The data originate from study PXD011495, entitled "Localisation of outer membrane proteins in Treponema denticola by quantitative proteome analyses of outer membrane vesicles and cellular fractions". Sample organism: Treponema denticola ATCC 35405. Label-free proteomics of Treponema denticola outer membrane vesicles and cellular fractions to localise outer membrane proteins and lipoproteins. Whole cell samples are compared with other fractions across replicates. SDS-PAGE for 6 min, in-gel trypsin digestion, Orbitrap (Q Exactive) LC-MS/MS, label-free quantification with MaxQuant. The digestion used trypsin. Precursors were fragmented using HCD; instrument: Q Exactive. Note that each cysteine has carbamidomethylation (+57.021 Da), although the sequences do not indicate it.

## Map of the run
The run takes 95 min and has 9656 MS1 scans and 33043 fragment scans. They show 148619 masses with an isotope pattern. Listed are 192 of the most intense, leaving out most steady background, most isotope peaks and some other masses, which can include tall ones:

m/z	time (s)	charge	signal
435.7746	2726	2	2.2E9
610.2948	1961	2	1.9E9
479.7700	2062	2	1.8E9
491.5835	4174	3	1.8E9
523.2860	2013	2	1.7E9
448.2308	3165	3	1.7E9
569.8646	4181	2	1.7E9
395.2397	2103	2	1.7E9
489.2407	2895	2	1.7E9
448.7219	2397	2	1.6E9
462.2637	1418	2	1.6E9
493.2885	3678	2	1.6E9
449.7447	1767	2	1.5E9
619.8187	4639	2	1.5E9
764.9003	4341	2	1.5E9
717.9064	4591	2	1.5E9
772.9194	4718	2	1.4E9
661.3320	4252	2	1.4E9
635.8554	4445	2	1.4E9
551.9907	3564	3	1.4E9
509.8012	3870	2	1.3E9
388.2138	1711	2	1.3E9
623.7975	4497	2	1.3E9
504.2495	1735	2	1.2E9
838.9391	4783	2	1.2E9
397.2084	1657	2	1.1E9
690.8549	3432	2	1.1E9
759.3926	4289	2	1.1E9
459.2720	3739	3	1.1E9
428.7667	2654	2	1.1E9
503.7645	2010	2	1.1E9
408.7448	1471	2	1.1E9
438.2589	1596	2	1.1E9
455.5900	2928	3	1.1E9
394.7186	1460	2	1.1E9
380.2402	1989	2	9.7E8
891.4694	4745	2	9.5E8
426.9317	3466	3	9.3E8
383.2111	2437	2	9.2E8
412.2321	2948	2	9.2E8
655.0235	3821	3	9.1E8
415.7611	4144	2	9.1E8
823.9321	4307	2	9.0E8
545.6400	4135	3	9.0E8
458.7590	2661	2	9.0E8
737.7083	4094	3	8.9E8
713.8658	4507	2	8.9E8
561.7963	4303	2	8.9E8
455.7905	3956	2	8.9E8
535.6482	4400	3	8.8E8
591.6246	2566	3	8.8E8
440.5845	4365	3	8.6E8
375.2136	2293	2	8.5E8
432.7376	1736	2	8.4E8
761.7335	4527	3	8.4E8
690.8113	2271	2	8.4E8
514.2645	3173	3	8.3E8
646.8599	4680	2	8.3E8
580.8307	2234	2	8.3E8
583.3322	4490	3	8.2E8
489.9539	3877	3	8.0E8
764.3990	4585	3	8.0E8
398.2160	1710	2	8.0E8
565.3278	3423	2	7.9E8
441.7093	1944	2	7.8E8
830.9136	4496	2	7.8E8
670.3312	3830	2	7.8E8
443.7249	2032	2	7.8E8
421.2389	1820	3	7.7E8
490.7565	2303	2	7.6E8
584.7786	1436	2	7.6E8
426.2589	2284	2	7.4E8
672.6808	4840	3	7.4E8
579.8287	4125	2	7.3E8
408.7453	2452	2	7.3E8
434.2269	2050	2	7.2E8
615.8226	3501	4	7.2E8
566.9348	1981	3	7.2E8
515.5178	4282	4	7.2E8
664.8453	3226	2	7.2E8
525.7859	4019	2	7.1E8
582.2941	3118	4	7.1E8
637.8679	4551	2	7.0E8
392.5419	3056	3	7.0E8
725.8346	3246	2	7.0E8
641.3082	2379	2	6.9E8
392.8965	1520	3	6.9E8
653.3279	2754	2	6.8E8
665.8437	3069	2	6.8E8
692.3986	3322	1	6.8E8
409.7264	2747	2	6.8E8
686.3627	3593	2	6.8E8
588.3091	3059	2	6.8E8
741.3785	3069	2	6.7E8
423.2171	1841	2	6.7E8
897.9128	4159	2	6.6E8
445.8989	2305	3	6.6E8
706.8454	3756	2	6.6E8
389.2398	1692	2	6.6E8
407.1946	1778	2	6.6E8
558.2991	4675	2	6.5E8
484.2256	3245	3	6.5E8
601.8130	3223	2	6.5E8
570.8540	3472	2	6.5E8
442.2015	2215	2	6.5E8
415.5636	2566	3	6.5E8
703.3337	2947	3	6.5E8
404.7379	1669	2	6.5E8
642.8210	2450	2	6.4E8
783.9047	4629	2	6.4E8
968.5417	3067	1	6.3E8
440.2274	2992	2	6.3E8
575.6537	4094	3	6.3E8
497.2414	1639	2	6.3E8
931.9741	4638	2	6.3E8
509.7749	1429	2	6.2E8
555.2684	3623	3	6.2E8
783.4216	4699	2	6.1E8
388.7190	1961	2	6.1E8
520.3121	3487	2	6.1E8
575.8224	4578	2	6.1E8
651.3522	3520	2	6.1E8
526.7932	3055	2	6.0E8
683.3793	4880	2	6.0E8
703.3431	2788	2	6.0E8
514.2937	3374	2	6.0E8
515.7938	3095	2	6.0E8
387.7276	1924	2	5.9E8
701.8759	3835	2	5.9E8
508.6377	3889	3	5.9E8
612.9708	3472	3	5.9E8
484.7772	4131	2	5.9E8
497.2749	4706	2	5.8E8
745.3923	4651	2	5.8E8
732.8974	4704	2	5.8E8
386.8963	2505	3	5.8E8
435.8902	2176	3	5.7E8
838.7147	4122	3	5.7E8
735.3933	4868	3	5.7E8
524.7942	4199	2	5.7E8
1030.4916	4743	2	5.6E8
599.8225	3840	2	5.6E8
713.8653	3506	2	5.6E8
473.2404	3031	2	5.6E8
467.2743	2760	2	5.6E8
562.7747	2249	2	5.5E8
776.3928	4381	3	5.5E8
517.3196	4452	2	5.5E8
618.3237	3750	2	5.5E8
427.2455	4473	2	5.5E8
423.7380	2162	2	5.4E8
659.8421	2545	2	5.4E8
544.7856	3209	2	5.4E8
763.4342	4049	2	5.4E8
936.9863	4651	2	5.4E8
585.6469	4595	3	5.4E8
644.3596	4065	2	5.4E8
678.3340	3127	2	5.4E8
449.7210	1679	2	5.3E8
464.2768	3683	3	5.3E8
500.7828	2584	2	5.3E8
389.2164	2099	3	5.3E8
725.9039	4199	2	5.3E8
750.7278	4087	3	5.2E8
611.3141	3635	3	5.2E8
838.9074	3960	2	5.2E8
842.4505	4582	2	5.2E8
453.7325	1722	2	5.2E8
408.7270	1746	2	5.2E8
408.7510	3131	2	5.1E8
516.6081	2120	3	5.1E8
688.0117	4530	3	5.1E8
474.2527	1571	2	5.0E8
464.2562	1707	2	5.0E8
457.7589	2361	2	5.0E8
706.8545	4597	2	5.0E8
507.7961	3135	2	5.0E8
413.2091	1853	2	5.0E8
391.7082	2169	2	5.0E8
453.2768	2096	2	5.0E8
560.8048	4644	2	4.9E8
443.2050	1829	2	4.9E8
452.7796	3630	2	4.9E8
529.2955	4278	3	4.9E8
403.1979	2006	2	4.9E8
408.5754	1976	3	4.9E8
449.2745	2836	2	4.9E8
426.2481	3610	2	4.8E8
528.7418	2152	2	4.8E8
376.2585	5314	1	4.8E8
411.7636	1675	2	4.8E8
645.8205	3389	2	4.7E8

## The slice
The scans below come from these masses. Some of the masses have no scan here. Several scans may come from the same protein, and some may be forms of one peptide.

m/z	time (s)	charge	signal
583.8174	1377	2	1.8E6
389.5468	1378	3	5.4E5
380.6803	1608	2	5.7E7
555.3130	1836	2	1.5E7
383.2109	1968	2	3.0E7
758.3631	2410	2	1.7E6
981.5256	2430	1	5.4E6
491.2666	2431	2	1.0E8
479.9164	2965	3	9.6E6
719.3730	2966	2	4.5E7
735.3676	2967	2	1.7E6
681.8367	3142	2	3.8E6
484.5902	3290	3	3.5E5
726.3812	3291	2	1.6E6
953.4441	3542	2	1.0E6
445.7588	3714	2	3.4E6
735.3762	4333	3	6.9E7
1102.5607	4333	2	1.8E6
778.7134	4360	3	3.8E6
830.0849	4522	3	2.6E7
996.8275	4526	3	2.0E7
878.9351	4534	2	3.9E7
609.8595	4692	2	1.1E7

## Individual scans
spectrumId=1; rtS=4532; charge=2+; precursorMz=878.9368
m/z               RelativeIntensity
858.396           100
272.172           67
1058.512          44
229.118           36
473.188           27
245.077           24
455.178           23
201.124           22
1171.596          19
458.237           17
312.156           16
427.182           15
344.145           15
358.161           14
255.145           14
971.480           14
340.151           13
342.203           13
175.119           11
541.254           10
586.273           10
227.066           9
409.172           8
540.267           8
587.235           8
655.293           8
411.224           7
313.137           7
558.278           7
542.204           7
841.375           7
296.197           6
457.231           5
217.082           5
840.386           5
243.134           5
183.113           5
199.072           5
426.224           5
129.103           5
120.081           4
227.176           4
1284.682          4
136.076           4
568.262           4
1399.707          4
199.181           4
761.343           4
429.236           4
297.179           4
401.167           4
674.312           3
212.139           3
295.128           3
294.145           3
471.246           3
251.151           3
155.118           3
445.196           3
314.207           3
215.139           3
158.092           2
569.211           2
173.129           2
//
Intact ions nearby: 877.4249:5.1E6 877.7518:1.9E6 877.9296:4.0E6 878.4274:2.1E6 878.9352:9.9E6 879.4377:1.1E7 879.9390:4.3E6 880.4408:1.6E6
Match: EDIDLLSIPSSEGEPR
Est. probability: 99%
Not ruled out: nothing close
From: Lipoprotein (TDE_2390, Q73JM7)
Peaks accounted for: y1 (175.119); y2 (272.172); y4 (458.237); y6 (674.312); y7 (761.343); y8 (858.396); y9 (971.480); y10 (1058.512); y11 (1171.596); y12 (1284.682); y13 (1399.707); b2 (245.077); b3 (358.161); b4 (473.188); b5 (586.273); y1-NH3 (158.092); y2-NH3 (255.145); y8-H2O (840.386); y8-NH3 (841.375); b2-H2O (227.066); b3-H2O (340.151); b4-H2O (455.178); b5-H2O (568.262); a2 (217.082); a4 (445.196); a5 (558.278); int LS-CO (173.129); int LS-H2O (183.113); int LL-CO (199.181); int LS (201.124); int LL (227.176); int DI (229.118); int LLS-H2O (296.197); int LLS (314.207); int IDL (342.203); int DID (344.145); int PSSE (401.167); int DLLS (429.236); int DIDL (457.231); int PSSEGE (587.235)

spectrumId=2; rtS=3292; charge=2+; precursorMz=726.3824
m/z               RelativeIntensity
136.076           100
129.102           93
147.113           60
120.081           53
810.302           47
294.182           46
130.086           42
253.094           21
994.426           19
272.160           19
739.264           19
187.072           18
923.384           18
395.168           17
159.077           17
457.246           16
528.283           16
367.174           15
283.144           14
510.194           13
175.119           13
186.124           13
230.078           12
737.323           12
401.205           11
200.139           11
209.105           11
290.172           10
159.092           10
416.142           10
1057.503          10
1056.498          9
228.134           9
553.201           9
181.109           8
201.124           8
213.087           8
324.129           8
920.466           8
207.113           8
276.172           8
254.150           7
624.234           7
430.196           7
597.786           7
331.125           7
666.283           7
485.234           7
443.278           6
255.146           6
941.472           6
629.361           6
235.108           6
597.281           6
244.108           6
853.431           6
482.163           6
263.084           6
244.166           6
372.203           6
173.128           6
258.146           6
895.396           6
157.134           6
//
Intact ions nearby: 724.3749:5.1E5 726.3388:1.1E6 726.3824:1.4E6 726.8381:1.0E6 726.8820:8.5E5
Match: KGWVQASYLEE[+14.0157]K
Est. probability: 85%
Not ruled out: nothing close
From: Lipoprotein (TDE_2390, Q73JM7)
Peaks accounted for: y1 (147.113); y2 (290.172); y7 (853.431); b2 (186.124); b3 (372.203); b8 (920.466); y1-H2O (129.102); y1-NH3 (130.086); y2-H2O (272.160); y3-H2O (401.205); immonium Y (136.076); immonium W (159.092)

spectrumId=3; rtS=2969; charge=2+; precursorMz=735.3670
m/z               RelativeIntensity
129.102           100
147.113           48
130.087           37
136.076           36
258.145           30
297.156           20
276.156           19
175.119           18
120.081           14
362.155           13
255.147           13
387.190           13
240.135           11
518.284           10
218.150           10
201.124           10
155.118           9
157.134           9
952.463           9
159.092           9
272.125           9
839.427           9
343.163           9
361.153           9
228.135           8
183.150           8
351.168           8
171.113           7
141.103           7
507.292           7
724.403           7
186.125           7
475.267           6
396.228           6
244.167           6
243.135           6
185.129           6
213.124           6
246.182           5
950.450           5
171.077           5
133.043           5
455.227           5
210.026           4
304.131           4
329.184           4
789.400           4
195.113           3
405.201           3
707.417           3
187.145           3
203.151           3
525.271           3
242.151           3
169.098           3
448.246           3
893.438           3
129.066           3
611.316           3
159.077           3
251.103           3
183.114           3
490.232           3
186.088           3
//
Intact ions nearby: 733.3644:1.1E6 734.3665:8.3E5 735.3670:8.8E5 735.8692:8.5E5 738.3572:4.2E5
Match: KGW[+31.9898]VQASYLEEK
Est. probability: 85%
Not ruled out: nothing close
From: Lipoprotein (TDE_2390, Q73JM7)
Peaks accounted for: y1 (147.113); y2 (276.156); y3 (405.201); y4 (518.284); y7 (839.427); b2 (186.125); b7 (789.400); b8 (952.463); y1-H2O (129.102); y1-NH3 (130.087); y2-H2O (258.145); y3-H2O (387.190); y8-NH3 (950.450); y9-NH3++ (525.271); b2-NH3 (169.098); b6-NH3++ (343.163); immonium Y (136.076); immonium W (159.092)

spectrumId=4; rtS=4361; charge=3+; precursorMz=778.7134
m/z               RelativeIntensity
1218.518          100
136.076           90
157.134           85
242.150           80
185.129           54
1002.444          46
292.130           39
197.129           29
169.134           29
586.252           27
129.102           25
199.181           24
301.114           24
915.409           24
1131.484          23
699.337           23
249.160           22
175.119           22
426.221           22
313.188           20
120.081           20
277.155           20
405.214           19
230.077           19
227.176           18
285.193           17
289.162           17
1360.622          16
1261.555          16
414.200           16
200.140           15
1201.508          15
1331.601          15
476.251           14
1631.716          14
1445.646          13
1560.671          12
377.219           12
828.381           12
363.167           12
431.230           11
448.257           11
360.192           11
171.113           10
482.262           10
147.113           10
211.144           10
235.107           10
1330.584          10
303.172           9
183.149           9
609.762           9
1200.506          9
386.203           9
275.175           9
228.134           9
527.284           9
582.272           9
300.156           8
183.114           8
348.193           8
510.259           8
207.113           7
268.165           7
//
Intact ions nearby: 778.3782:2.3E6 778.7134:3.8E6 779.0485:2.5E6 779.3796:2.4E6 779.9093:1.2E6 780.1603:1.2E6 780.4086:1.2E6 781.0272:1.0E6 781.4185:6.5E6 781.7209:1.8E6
Match: ALGAYLLADNISESSELCHNR at M+1
Est. probability: 99%
Not ruled out: nothing close
From: SPOR domain-containing protein (TDE_1614, Q73M95)
Peaks accounted for: y1 (175.119); y2 (289.162); y3 (426.221); y4 (586.252); y5 (699.337); y6 (828.381); y7 (915.409); y8 (1002.444); y9 (1131.484); y10 (1218.518); y10++ (609.762); y11 (1331.601); y12 (1445.646); y13 (1560.671); y14 (1631.716); b2 (185.129); b3 (242.150); b4 (313.188); b5 (476.251); y10-H2O (1200.506); a2 (157.134); a4 (285.193); a5 (448.257); int LG (171.113); int LL-CO (199.181); int NI-CO (200.140); int AY-CO (207.113); int LL (227.176); int NI (228.134); int DN (230.077); int AY (235.107); int YL-CO (249.160); int YL (277.155); int GAY (292.130); int LAD (300.156); int ADN (301.114); int AYL (348.193); int LGAY (405.214); int LADN (414.200); immonium Y (136.076); y10-H2O isotope (1201.508)

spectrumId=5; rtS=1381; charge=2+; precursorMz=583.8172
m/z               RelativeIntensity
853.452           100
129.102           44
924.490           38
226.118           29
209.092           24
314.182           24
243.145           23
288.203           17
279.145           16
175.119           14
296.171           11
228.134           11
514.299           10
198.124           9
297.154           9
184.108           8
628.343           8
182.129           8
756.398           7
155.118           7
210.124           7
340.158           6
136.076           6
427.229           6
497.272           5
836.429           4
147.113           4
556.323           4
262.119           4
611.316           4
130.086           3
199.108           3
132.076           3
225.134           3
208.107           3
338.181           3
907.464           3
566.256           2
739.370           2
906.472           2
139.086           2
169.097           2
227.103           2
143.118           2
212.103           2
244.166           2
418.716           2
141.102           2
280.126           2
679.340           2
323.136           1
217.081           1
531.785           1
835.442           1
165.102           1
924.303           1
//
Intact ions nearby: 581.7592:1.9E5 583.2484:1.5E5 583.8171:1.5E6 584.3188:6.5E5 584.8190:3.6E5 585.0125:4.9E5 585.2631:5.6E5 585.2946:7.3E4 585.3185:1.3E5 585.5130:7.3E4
Match: NKAPQNPELR
Est. probability: 99%
Not ruled out: nothing close
From: Endonuclease MutS2 (mutS2, Q73MQ8)
Peaks accounted for: y1 (175.119); y2 (288.203); y4 (514.299); y5 (628.343); y6 (756.398); y7 (853.452); y7++ (427.229); y8 (924.490); b2 (243.145); b3 (314.182); y4-NH3 (497.272); y5-NH3 (611.316); y6-NH3 (739.370); y7-H2O (835.442); y7-NH3 (836.429); y7-NH3++ (418.716); y8-H2O (906.472); y8-NH3 (907.464); b2-H2O (225.134); b2-NH3 (226.118); b3-H2O (296.171); b3-NH3 (297.154); int AP-CO (141.102); int AP (169.097); int NP-CO (184.108); int PE-CO (199.108); int PE-H2O (209.092); int NP (212.103); int PE (227.103); int PQNPE (566.256); int PQNPEL (679.340)

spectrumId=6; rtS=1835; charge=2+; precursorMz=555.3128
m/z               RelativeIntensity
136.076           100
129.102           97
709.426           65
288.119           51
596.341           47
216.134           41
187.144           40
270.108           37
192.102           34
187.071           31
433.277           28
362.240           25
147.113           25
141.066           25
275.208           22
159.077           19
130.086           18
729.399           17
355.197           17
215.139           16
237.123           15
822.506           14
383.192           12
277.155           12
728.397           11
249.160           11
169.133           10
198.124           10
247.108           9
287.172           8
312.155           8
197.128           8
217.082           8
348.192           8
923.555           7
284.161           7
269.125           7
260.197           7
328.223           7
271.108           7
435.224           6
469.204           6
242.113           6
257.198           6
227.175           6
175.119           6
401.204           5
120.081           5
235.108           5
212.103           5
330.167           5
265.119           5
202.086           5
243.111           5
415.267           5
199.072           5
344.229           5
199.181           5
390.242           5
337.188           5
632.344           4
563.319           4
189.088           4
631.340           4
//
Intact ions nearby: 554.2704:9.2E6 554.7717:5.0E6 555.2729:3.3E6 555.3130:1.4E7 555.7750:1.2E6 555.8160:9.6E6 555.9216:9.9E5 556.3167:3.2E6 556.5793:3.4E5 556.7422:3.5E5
Match: ADTILYASKK
Est. probability: 99%
Not ruled out: nothing close
From: Lipoprotein (TDE_2390, Q73JM7)
Peaks accounted for: y1 (147.113); y2 (275.208); y3 (362.240); y4 (433.277); y5 (596.341); y6 (709.426); y7 (822.506); y8 (923.555); b2 (187.071); b3 (288.119); b4 (401.204); y1-H2O (129.102); y1-NH3 (130.086); y2-H2O (257.198); y3-H2O (344.229); y4-H2O (415.267); b3-H2O (270.108); b4-H2O (383.192); a2 (159.077); int TI-CO (187.144); int DT-CO (189.088); int TI-H2O (197.128); int SK-H2O (198.124); int DT-H2O (199.072); int IL-CO (199.181); int TI (215.139); int SK (216.134); int DT (217.082); int IL (227.175); int YA (235.108); int LY-CO (249.160); int LY (277.155); int ASK (287.172); int DTI-H2O (312.155); int TIL (328.223); int DTI (330.167); int LYA (348.192); int ILY (390.242); int LYAS (435.224); immonium Y (136.076)

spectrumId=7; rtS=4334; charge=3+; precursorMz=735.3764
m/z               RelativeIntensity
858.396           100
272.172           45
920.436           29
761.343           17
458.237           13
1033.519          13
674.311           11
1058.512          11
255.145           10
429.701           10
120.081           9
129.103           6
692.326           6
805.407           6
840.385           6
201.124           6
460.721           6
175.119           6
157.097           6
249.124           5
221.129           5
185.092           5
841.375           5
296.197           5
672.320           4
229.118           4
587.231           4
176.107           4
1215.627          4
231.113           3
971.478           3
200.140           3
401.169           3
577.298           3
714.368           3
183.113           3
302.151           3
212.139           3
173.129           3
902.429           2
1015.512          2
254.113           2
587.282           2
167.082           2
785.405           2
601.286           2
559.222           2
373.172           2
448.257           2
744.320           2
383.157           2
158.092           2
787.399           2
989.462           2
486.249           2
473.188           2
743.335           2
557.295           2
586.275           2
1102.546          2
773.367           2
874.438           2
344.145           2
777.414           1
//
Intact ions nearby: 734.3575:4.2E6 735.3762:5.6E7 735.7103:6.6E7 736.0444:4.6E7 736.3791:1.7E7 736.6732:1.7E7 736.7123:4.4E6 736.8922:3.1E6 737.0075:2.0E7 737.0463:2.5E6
Relative to scan 1, this peptide measures about 447.25 Da heavier. Recurring here: scan 1's y1, y2, y4, y6, y7, y8, y9 and y10. Shifted by that mass: that scan's b2 to 692.326 (b6 here), b3 to 805.407 (b7 here), b4 to 920.436 (b8 here), b5 to 1033.519 (b9 here).
Match: FTAKEDIDLLSIPSSEGEPR
Est. probability: 99%
Not ruled out: nothing close
From: Lipoprotein (TDE_2390, Q73JM7)
Peaks accounted for: y1 (175.119); y2 (272.172); y4 (458.237); y5 (587.282); y6 (674.311); y7 (761.343); y8 (858.396); y8++ (429.701); y9 (971.478); y10 (1058.512); b2 (249.124); b4 (448.257); b5 (577.298); b6 (692.326); b7 (805.407); b8 (920.436); b8++ (460.721); b9 (1033.519); b19++ (1015.512); y1-NH3 (158.092); y2-NH3 (255.145); y7-H2O (743.335); y7-NH3 (744.320); y8-H2O (840.385); y8-NH3 (841.375); b2-H2O (231.113); b3-H2O (302.151); b7-H2O (787.399); b8-H2O (902.429); b11-H2O (1215.627); a2 (221.129); a7 (777.414); int PS-CO (157.097); int PS-H2O (167.082); int LS-CO (173.129); int LS-H2O (183.113); int PS (185.092); int AK (200.140); int LS (201.124); int DI (229.118); int DID (344.145); int KED (373.172); int PSSE (401.169); int EDID (473.188); int PSSEGE (587.231); immonium F (120.081)

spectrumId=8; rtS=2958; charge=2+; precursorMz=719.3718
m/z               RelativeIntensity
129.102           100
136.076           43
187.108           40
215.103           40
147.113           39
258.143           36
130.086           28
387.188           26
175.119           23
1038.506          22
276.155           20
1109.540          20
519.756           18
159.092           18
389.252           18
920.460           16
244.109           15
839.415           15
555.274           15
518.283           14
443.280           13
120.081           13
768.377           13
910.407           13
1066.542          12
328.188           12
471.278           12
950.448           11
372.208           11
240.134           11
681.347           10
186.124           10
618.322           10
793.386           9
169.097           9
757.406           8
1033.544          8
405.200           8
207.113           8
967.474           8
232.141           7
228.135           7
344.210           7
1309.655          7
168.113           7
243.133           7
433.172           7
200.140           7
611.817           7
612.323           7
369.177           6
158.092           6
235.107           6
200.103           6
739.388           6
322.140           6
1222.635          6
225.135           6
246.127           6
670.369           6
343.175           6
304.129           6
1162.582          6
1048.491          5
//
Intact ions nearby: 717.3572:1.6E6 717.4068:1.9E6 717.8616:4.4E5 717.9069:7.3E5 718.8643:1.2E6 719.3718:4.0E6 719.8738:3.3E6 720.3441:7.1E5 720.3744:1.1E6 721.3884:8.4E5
Against scan 2, this peptide measures about 14.02 Da lighter. The peaks in common include that scan's b2, b3, b8 and y1. Moved by the same mass: scan 2's y2 to 276.155, y7 to 839.415.
Match: KGWVQASYLEEK
Est. probability: 99%
Not ruled out: nothing close
From: Lipoprotein (TDE_2390, Q73JM7)
Peaks accounted for: y1 (147.113); y2 (276.155); y3 (405.200); y4 (518.283); y5 (681.347); y6 (768.377); y7 (839.415); y8 (967.474); y9 (1066.542); y11 (1309.655); b2 (186.124); b3 (372.208); b4 (471.278); b6 (670.369); b7 (757.406); b8 (920.460); b9 (1033.544); b10 (1162.582); y1-H2O (129.102); y1-NH3 (130.086); y2-H2O (258.143); y3-H2O (387.188); y8-NH3 (950.448); b2-H2O (168.113); b2-NH3 (169.097); b7-H2O (739.388); a3 (344.210); a4 (443.280); int QA (200.103); int VQ-CO (200.140); int VQ (228.135); int LE (243.133); int GW (244.109); int ASY-H2O (304.129); int ASY (322.140); int GWV (343.175); immonium Y (136.076); immonium W (159.092)

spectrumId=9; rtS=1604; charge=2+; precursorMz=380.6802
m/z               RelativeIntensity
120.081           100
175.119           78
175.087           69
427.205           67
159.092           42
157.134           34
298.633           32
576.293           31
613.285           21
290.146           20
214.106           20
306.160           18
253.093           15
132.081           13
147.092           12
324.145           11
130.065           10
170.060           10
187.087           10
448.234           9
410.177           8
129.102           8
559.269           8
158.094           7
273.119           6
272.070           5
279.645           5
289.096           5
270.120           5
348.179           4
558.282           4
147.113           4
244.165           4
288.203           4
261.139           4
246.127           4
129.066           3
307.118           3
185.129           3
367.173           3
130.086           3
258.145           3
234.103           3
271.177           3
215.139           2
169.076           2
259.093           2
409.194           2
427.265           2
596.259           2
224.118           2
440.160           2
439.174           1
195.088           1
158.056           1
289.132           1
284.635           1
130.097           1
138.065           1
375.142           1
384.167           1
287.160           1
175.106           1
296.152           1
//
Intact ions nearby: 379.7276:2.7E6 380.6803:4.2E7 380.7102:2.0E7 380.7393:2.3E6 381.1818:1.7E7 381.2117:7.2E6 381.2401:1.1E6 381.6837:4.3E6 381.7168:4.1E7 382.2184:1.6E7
Match: no reliable match

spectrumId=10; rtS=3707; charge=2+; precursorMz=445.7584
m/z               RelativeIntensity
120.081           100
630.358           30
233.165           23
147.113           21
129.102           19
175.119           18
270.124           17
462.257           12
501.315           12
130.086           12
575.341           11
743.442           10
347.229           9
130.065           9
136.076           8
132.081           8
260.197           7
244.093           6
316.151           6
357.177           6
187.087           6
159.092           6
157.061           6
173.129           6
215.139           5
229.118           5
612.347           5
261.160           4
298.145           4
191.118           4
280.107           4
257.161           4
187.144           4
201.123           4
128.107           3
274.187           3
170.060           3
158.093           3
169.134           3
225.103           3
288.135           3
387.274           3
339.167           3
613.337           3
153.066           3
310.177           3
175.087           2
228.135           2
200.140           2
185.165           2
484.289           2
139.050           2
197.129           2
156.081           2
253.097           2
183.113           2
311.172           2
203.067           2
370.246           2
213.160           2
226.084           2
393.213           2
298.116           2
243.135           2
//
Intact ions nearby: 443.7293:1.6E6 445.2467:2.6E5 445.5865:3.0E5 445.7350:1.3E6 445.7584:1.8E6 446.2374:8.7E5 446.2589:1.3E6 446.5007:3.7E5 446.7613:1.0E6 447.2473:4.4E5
Match: FLENLVR
Est. probability: 98%
Not ruled out: nothing close
From: Endonuclease MutS2 (mutS2, Q73MQ8)
Peaks accounted for: y1 (175.119); y2 (274.187); y3 (387.274); y4 (501.315); y5 (630.358); y6 (743.442); b2 (261.160); y1-NH3 (158.093); y2-NH3 (257.161); y3-NH3 (370.246); y4-NH3 (484.289); y5-H2O (612.347); y5-NH3 (613.337); a2 (233.165); int LV-CO (185.165); int NL-CO (200.140); int LV (213.160); int LE-CO (215.139); int EN-H2O (226.084); int NL (228.135); int LE (243.135); int EN (244.093); int LEN-H2O (339.167); int LEN (357.177); immonium F (120.081)

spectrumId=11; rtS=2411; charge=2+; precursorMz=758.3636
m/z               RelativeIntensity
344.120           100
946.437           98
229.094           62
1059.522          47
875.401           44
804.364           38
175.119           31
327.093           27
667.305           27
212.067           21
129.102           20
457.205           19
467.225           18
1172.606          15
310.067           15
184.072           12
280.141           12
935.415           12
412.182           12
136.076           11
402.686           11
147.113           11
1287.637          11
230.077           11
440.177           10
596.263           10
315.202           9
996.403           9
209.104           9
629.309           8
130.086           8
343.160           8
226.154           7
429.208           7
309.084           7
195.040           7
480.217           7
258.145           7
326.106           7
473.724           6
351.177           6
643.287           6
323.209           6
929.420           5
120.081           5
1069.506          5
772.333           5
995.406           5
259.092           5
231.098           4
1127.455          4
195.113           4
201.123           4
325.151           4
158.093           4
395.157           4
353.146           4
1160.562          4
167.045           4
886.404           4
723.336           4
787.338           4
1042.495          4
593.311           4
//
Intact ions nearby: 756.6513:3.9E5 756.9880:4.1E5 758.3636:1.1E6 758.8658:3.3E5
Match: NNDLIAAHAEYER
Est. probability: 99%
Not ruled out: nothing close
From: Endonuclease MutS2 (mutS2, Q73MQ8)
Peaks accounted for: y1 (175.119); y3 (467.225); y4 (596.263); y5 (667.305); y6 (804.364); y6++ (402.686); y7 (875.401); y8 (946.437); y8++ (473.724); y9 (1059.522); y10 (1172.606); y11 (1287.637); b2 (229.094); b3 (344.120); b4 (457.205); y1-NH3 (158.093); y6-NH3 (787.338); y8-NH3 (929.420); y9-NH3 (1042.495); b2-NH3 (212.067); b3-H2O (326.106); b3-NH3 (327.093); b4-NH3 (440.177); a4 (429.208); int AH (209.104); int ND (230.077); int AAH (280.141); int NDL (343.160); int AAHA (351.177); immonium Y (136.076)

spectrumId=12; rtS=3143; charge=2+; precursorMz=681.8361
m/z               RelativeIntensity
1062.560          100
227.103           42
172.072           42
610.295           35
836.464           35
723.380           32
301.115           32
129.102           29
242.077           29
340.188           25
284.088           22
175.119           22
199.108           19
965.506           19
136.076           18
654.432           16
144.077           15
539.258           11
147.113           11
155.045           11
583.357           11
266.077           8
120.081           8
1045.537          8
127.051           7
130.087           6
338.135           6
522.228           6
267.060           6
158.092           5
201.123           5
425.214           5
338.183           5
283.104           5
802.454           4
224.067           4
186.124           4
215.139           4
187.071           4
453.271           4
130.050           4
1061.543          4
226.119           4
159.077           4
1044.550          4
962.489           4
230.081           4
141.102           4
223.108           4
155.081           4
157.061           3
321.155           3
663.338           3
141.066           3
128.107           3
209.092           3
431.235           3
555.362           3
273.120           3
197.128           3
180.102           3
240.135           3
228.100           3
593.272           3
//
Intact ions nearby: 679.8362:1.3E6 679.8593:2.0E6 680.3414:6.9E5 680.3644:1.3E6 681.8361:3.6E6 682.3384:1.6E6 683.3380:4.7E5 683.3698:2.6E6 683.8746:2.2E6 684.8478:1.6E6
Match: NGEPELLANSYR
Est. probability: 99%
Not ruled out: nothing close
From: Appr-1-p processing enzyme domain protein (TDE_0232, Q73R59)
Peaks accounted for: y1 (175.119); y2 (338.183); y3 (425.214); y4 (539.258); y5 (610.295); y6 (723.380); y7 (836.464); y8 (965.506); y9 (1062.560); b2 (172.072); b3 (301.115); y1-NH3 (158.092); y2-NH3 (321.155); y4-NH3 (522.228); y5-NH3 (593.272); y9-H2O (1044.550); y9-NH3 (1045.537); b2-NH3 (155.045); b3-H2O (283.104); b3-NH3 (284.088); a2 (144.077); a3 (273.120); int GE-CO (159.077); int GE (187.071); int EP-CO (199.108); int EP-H2O (209.092); int EP (227.103); int PEL (340.188); int PELL (453.271); immonium Y (136.076)

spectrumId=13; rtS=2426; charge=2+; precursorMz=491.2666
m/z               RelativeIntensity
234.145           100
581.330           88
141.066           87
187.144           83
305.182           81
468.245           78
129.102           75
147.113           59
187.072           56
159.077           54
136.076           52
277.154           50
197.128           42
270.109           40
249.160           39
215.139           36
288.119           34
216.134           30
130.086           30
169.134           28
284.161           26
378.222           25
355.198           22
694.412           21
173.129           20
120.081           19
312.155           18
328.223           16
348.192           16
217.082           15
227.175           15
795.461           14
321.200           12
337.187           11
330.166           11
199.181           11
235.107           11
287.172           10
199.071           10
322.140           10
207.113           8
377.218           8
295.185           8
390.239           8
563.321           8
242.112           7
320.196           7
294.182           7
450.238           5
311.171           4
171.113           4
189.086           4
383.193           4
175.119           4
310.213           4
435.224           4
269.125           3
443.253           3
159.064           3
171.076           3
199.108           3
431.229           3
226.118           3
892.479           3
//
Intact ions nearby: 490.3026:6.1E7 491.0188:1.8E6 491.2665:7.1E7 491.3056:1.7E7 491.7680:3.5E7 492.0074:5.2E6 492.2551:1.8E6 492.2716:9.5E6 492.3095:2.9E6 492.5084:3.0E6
Against scan 6, this peptide measures about 128.09 Da lighter. Recurring here: that scan's b2, b3 and y1. Moved by the same mass: that scan's y3 to 234.145 (y2 here), y4 to 305.182 (y3 here), y5 to 468.245 (y4 here), y6 to 581.330 (y5 here), y7 to 694.412 (y6 here).
Match: ADTILYASK
Est. probability: 99%
Not ruled out: nothing close
From: Lipoprotein (TDE_2390, Q73JM7)
Peaks accounted for: y1 (147.113); y2 (234.145); y3 (305.182); y4 (468.245); y5 (581.330); y6 (694.412); y7 (795.461); b2 (187.072); b3 (288.119); y1-H2O (129.102); y1-NH3 (130.086); y2-H2O (216.134); y3-H2O (287.172); y4-H2O (450.238); y5-H2O (563.321); y8-H2O (892.479); b3-H2O (270.109); b4-H2O (383.193); a2 (159.077); int TI-CO (187.144); int DT-CO (189.086); int TI-H2O (197.128); int DT-H2O (199.071); int IL-CO (199.181); int YA-CO (207.113); int TI (215.139); int DT (217.082); int IL (227.175); int YA (235.107); int LY-CO (249.160); int LY (277.154); int TIL-H2O (310.213); int DTI-H2O (312.155); int YAS (322.140); int TIL (328.223); int DTI (330.166); int LYA (348.192); int ILY (390.239); int LYAS (435.224); int DTIL (443.253); immonium Y (136.076)

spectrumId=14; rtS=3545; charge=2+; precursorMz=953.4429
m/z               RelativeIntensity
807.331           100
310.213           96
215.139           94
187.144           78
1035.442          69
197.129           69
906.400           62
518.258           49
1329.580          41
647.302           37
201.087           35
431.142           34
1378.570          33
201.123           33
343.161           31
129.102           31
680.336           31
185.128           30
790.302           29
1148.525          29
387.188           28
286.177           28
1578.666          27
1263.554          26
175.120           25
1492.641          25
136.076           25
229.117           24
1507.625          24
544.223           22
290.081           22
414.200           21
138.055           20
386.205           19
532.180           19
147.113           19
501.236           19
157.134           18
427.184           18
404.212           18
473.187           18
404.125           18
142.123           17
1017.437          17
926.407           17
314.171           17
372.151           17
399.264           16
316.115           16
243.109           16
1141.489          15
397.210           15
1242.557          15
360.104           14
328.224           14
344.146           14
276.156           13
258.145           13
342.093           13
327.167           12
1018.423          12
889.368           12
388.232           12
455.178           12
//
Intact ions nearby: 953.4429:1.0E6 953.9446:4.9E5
Match: LTIAEDDIEVCENQEK
Est. probability: 99%
Not ruled out: nothing close
From: Endonuclease MutS2 (mutS2, Q73MQ8)
Peaks accounted for: y1 (147.113); y2 (276.156); y3 (404.212); y4 (518.258); y5 (647.302); y6 (807.331); y7 (906.400); y8 (1035.442); y9 (1148.525); y10 (1263.554); y11 (1378.570); y12 (1507.625); y13 (1578.666); b2 (215.139); b3 (328.224); b4 (399.264); y1-H2O (129.102); y2-H2O (258.145); y3-H2O (386.205); y3-NH3 (387.188); y4-NH3 (501.236); y6-NH3 (790.302); y7-NH3 (889.368); y8-H2O (1017.437); y8-NH3 (1018.423); b2-H2O (197.129); b3-H2O (310.213); a2 (187.144); int IA-CO (157.134); int IA (185.128); int AE (201.087); int DI-CO (201.123); int DI (229.117); int NQ (243.109); int TIA (286.177); int CE (290.081); int IAE (314.171); int AED (316.115); int EDD-H2O (342.093); int DDI (344.146); int EDD (360.104); int ENQ (372.151); int CEN (404.125); int AEDD (431.142); int EDDI (473.187); int CENQ (532.180)

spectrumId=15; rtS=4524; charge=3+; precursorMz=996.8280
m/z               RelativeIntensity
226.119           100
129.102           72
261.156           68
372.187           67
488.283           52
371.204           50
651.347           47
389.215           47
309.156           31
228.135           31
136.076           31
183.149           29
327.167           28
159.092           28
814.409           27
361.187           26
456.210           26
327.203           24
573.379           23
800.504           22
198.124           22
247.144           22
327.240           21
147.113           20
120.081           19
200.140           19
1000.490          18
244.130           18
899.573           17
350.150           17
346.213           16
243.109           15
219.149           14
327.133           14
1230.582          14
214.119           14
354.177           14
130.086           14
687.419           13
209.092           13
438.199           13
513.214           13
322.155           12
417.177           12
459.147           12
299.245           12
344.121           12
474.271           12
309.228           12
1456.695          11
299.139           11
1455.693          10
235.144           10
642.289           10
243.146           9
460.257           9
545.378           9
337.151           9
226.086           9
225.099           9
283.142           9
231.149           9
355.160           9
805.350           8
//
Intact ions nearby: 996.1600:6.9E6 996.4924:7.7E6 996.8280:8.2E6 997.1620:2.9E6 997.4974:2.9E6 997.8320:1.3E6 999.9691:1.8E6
Match: KVVFVNIVGGNDDSSPQTEWYYVQNK at M+2
Est. probability: 98%
Not ruled out: nothing close
From: Lipoprotein (TDE_2390, Q73JM7)
Peaks accounted for: y1 (147.113); y2 (261.156); y3 (389.215); y4 (488.283); y5 (651.347); y6 (814.409); y7 (1000.490); y9 (1230.582); y11 (1455.693); b3 (327.240); b5 (573.379); b6 (687.419); b7 (800.504); b8 (899.573); y1-H2O (129.102); y1-NH3 (130.086); y2-H2O (243.146); y2-NH3 (244.130); y3-H2O (371.204); y3-NH3 (372.187); b3-H2O (309.228); a3 (299.245); a5 (545.378); int PQ-CO (198.124); int NI-CO (200.140); int VN (214.119); int VF-CO (219.149); int PQ (226.119); int NI (228.135); int QN (243.109); int VF (247.144); int YY-CO (299.139); int PQT-H2O (309.156); int WY-CO (322.155); int YY (327.133); int PQT (327.167); int VNI (327.203); int GGND (344.121); int VVF (346.213); int WY (350.150); int FVN (361.187); int TEW (417.177); int PQTE (456.210); int VFVN (460.257); int FVNI (474.271); int WYY (513.214); int PQTEW (642.289); int PQTEWY (805.350); immonium F (120.081); immonium Y (136.076); immonium W (159.092); y11 isotope (1456.695)

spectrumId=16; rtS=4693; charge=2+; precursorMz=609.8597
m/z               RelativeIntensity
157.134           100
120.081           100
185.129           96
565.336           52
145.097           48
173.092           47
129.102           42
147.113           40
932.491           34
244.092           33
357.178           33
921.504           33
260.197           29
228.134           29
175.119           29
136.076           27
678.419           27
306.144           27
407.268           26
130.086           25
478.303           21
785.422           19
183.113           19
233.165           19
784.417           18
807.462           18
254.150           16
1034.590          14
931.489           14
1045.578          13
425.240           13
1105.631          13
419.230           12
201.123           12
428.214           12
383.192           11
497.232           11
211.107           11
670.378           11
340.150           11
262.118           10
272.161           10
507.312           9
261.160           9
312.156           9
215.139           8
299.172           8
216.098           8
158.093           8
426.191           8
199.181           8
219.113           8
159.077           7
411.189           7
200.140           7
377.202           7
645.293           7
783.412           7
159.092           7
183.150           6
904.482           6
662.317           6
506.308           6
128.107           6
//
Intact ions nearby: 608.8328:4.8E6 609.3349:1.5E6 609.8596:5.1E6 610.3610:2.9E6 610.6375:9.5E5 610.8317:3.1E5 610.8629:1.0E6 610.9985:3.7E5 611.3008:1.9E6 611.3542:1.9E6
Match: IALNEISAFLK
Est. probability: 99%
Not ruled out: nothing close
From: Appr-1-p processing enzyme domain protein (TDE_0232, Q73R59)
Peaks accounted for: y1 (147.113); y2 (260.197); y3 (407.268); y4 (478.303); y5 (565.336); y6 (678.419); y7 (807.462); y8 (921.504); y9 (1034.590); y10 (1105.631); b2 (185.129); y1-H2O (129.102); y1-NH3 (130.086); y8-NH3 (904.482); a2 (157.134); int SA (159.077); int IS-H2O (183.113); int LN-CO (200.140); int IS (201.123); int NE-CO (216.098); int AF (219.113); int LN (228.134); int FL-CO (233.165); int NE (244.092); int ISA-H2O (254.150); int FL (261.160); int ISA (272.161); int ALN (299.172); int SAF (306.144); int LNE (357.178); int ISAF (419.230); int ALNE (428.214); immonium F (120.081)

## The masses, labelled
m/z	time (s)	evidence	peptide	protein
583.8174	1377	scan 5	NKAPQNPELR	mutS2
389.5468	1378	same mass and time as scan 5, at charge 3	NKAPQNPELR	mutS2
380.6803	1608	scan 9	unlabelled	-
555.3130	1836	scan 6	ADTILYASKK	Lipoprotein (Q73JM7)
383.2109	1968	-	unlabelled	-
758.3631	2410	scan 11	NNDLIAAHAEYER	mutS2
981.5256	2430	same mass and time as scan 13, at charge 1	ADTILYASK	Lipoprotein (Q73JM7)
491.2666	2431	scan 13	ADTILYASK	Lipoprotein (Q73JM7)
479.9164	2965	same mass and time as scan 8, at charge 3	KGWVQASYLEEK	Lipoprotein (Q73JM7)
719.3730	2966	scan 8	KGWVQASYLEEK	Lipoprotein (Q73JM7)
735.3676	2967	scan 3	KGW[+31.9898]VQASYLEEK	Lipoprotein (Q73JM7)
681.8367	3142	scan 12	NGEPELLANSYR	Appr-1-p processing enzyme domain protein (Q73R59)
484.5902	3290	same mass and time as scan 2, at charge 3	KGWVQASYLEE[+14.0157]K	Lipoprotein (Q73JM7)
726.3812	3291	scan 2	KGWVQASYLEE[+14.0157]K	Lipoprotein (Q73JM7)
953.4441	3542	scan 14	LTIAEDDIEVCENQEK	mutS2
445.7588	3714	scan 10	FLENLVR	mutS2
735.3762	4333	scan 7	FTAKEDIDLLSIPSSEGEPR	Lipoprotein (Q73JM7)
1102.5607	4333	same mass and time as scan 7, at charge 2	FTAKEDIDLLSIPSSEGEPR	Lipoprotein (Q73JM7)
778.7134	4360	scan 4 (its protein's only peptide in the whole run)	ALGAYLLADNISESSELCHNR at M+1	SPOR domain-containing protein (Q73M95) (rests on one peptide)
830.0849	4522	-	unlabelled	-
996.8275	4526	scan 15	KVVFVNIVGGNDDSSPQTEWYYVQNK at M+2	Lipoprotein (Q73JM7)
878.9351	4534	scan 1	EDIDLLSIPSSEGEPR	Lipoprotein (Q73JM7)
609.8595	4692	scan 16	IALNEISAFLK	Appr-1-p processing enzyme domain protein (Q73R59)

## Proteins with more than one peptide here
- Scans 1, 2, 3, 6, 7, 8, 13 and 15: 6 peptides of Lipoprotein (TDE_2390, Q73JM7). These scans cover residues 273-292, 299-333 and 336-347 of its 347 residues.
- Scans 5, 10, 11 and 14: 4 peptides of Endonuclease MutS2 (mutS2, Q73MQ8). These scans cover residues 234-246, 603-609, 660-669 and 703-718 of its 818 residues.
- Scans 12 and 16: 2 peptides of Appr-1-p processing enzyme domain protein (TDE_0232, Q73R59). These scans cover residues 90-101 and 135-145 of its 176 residues.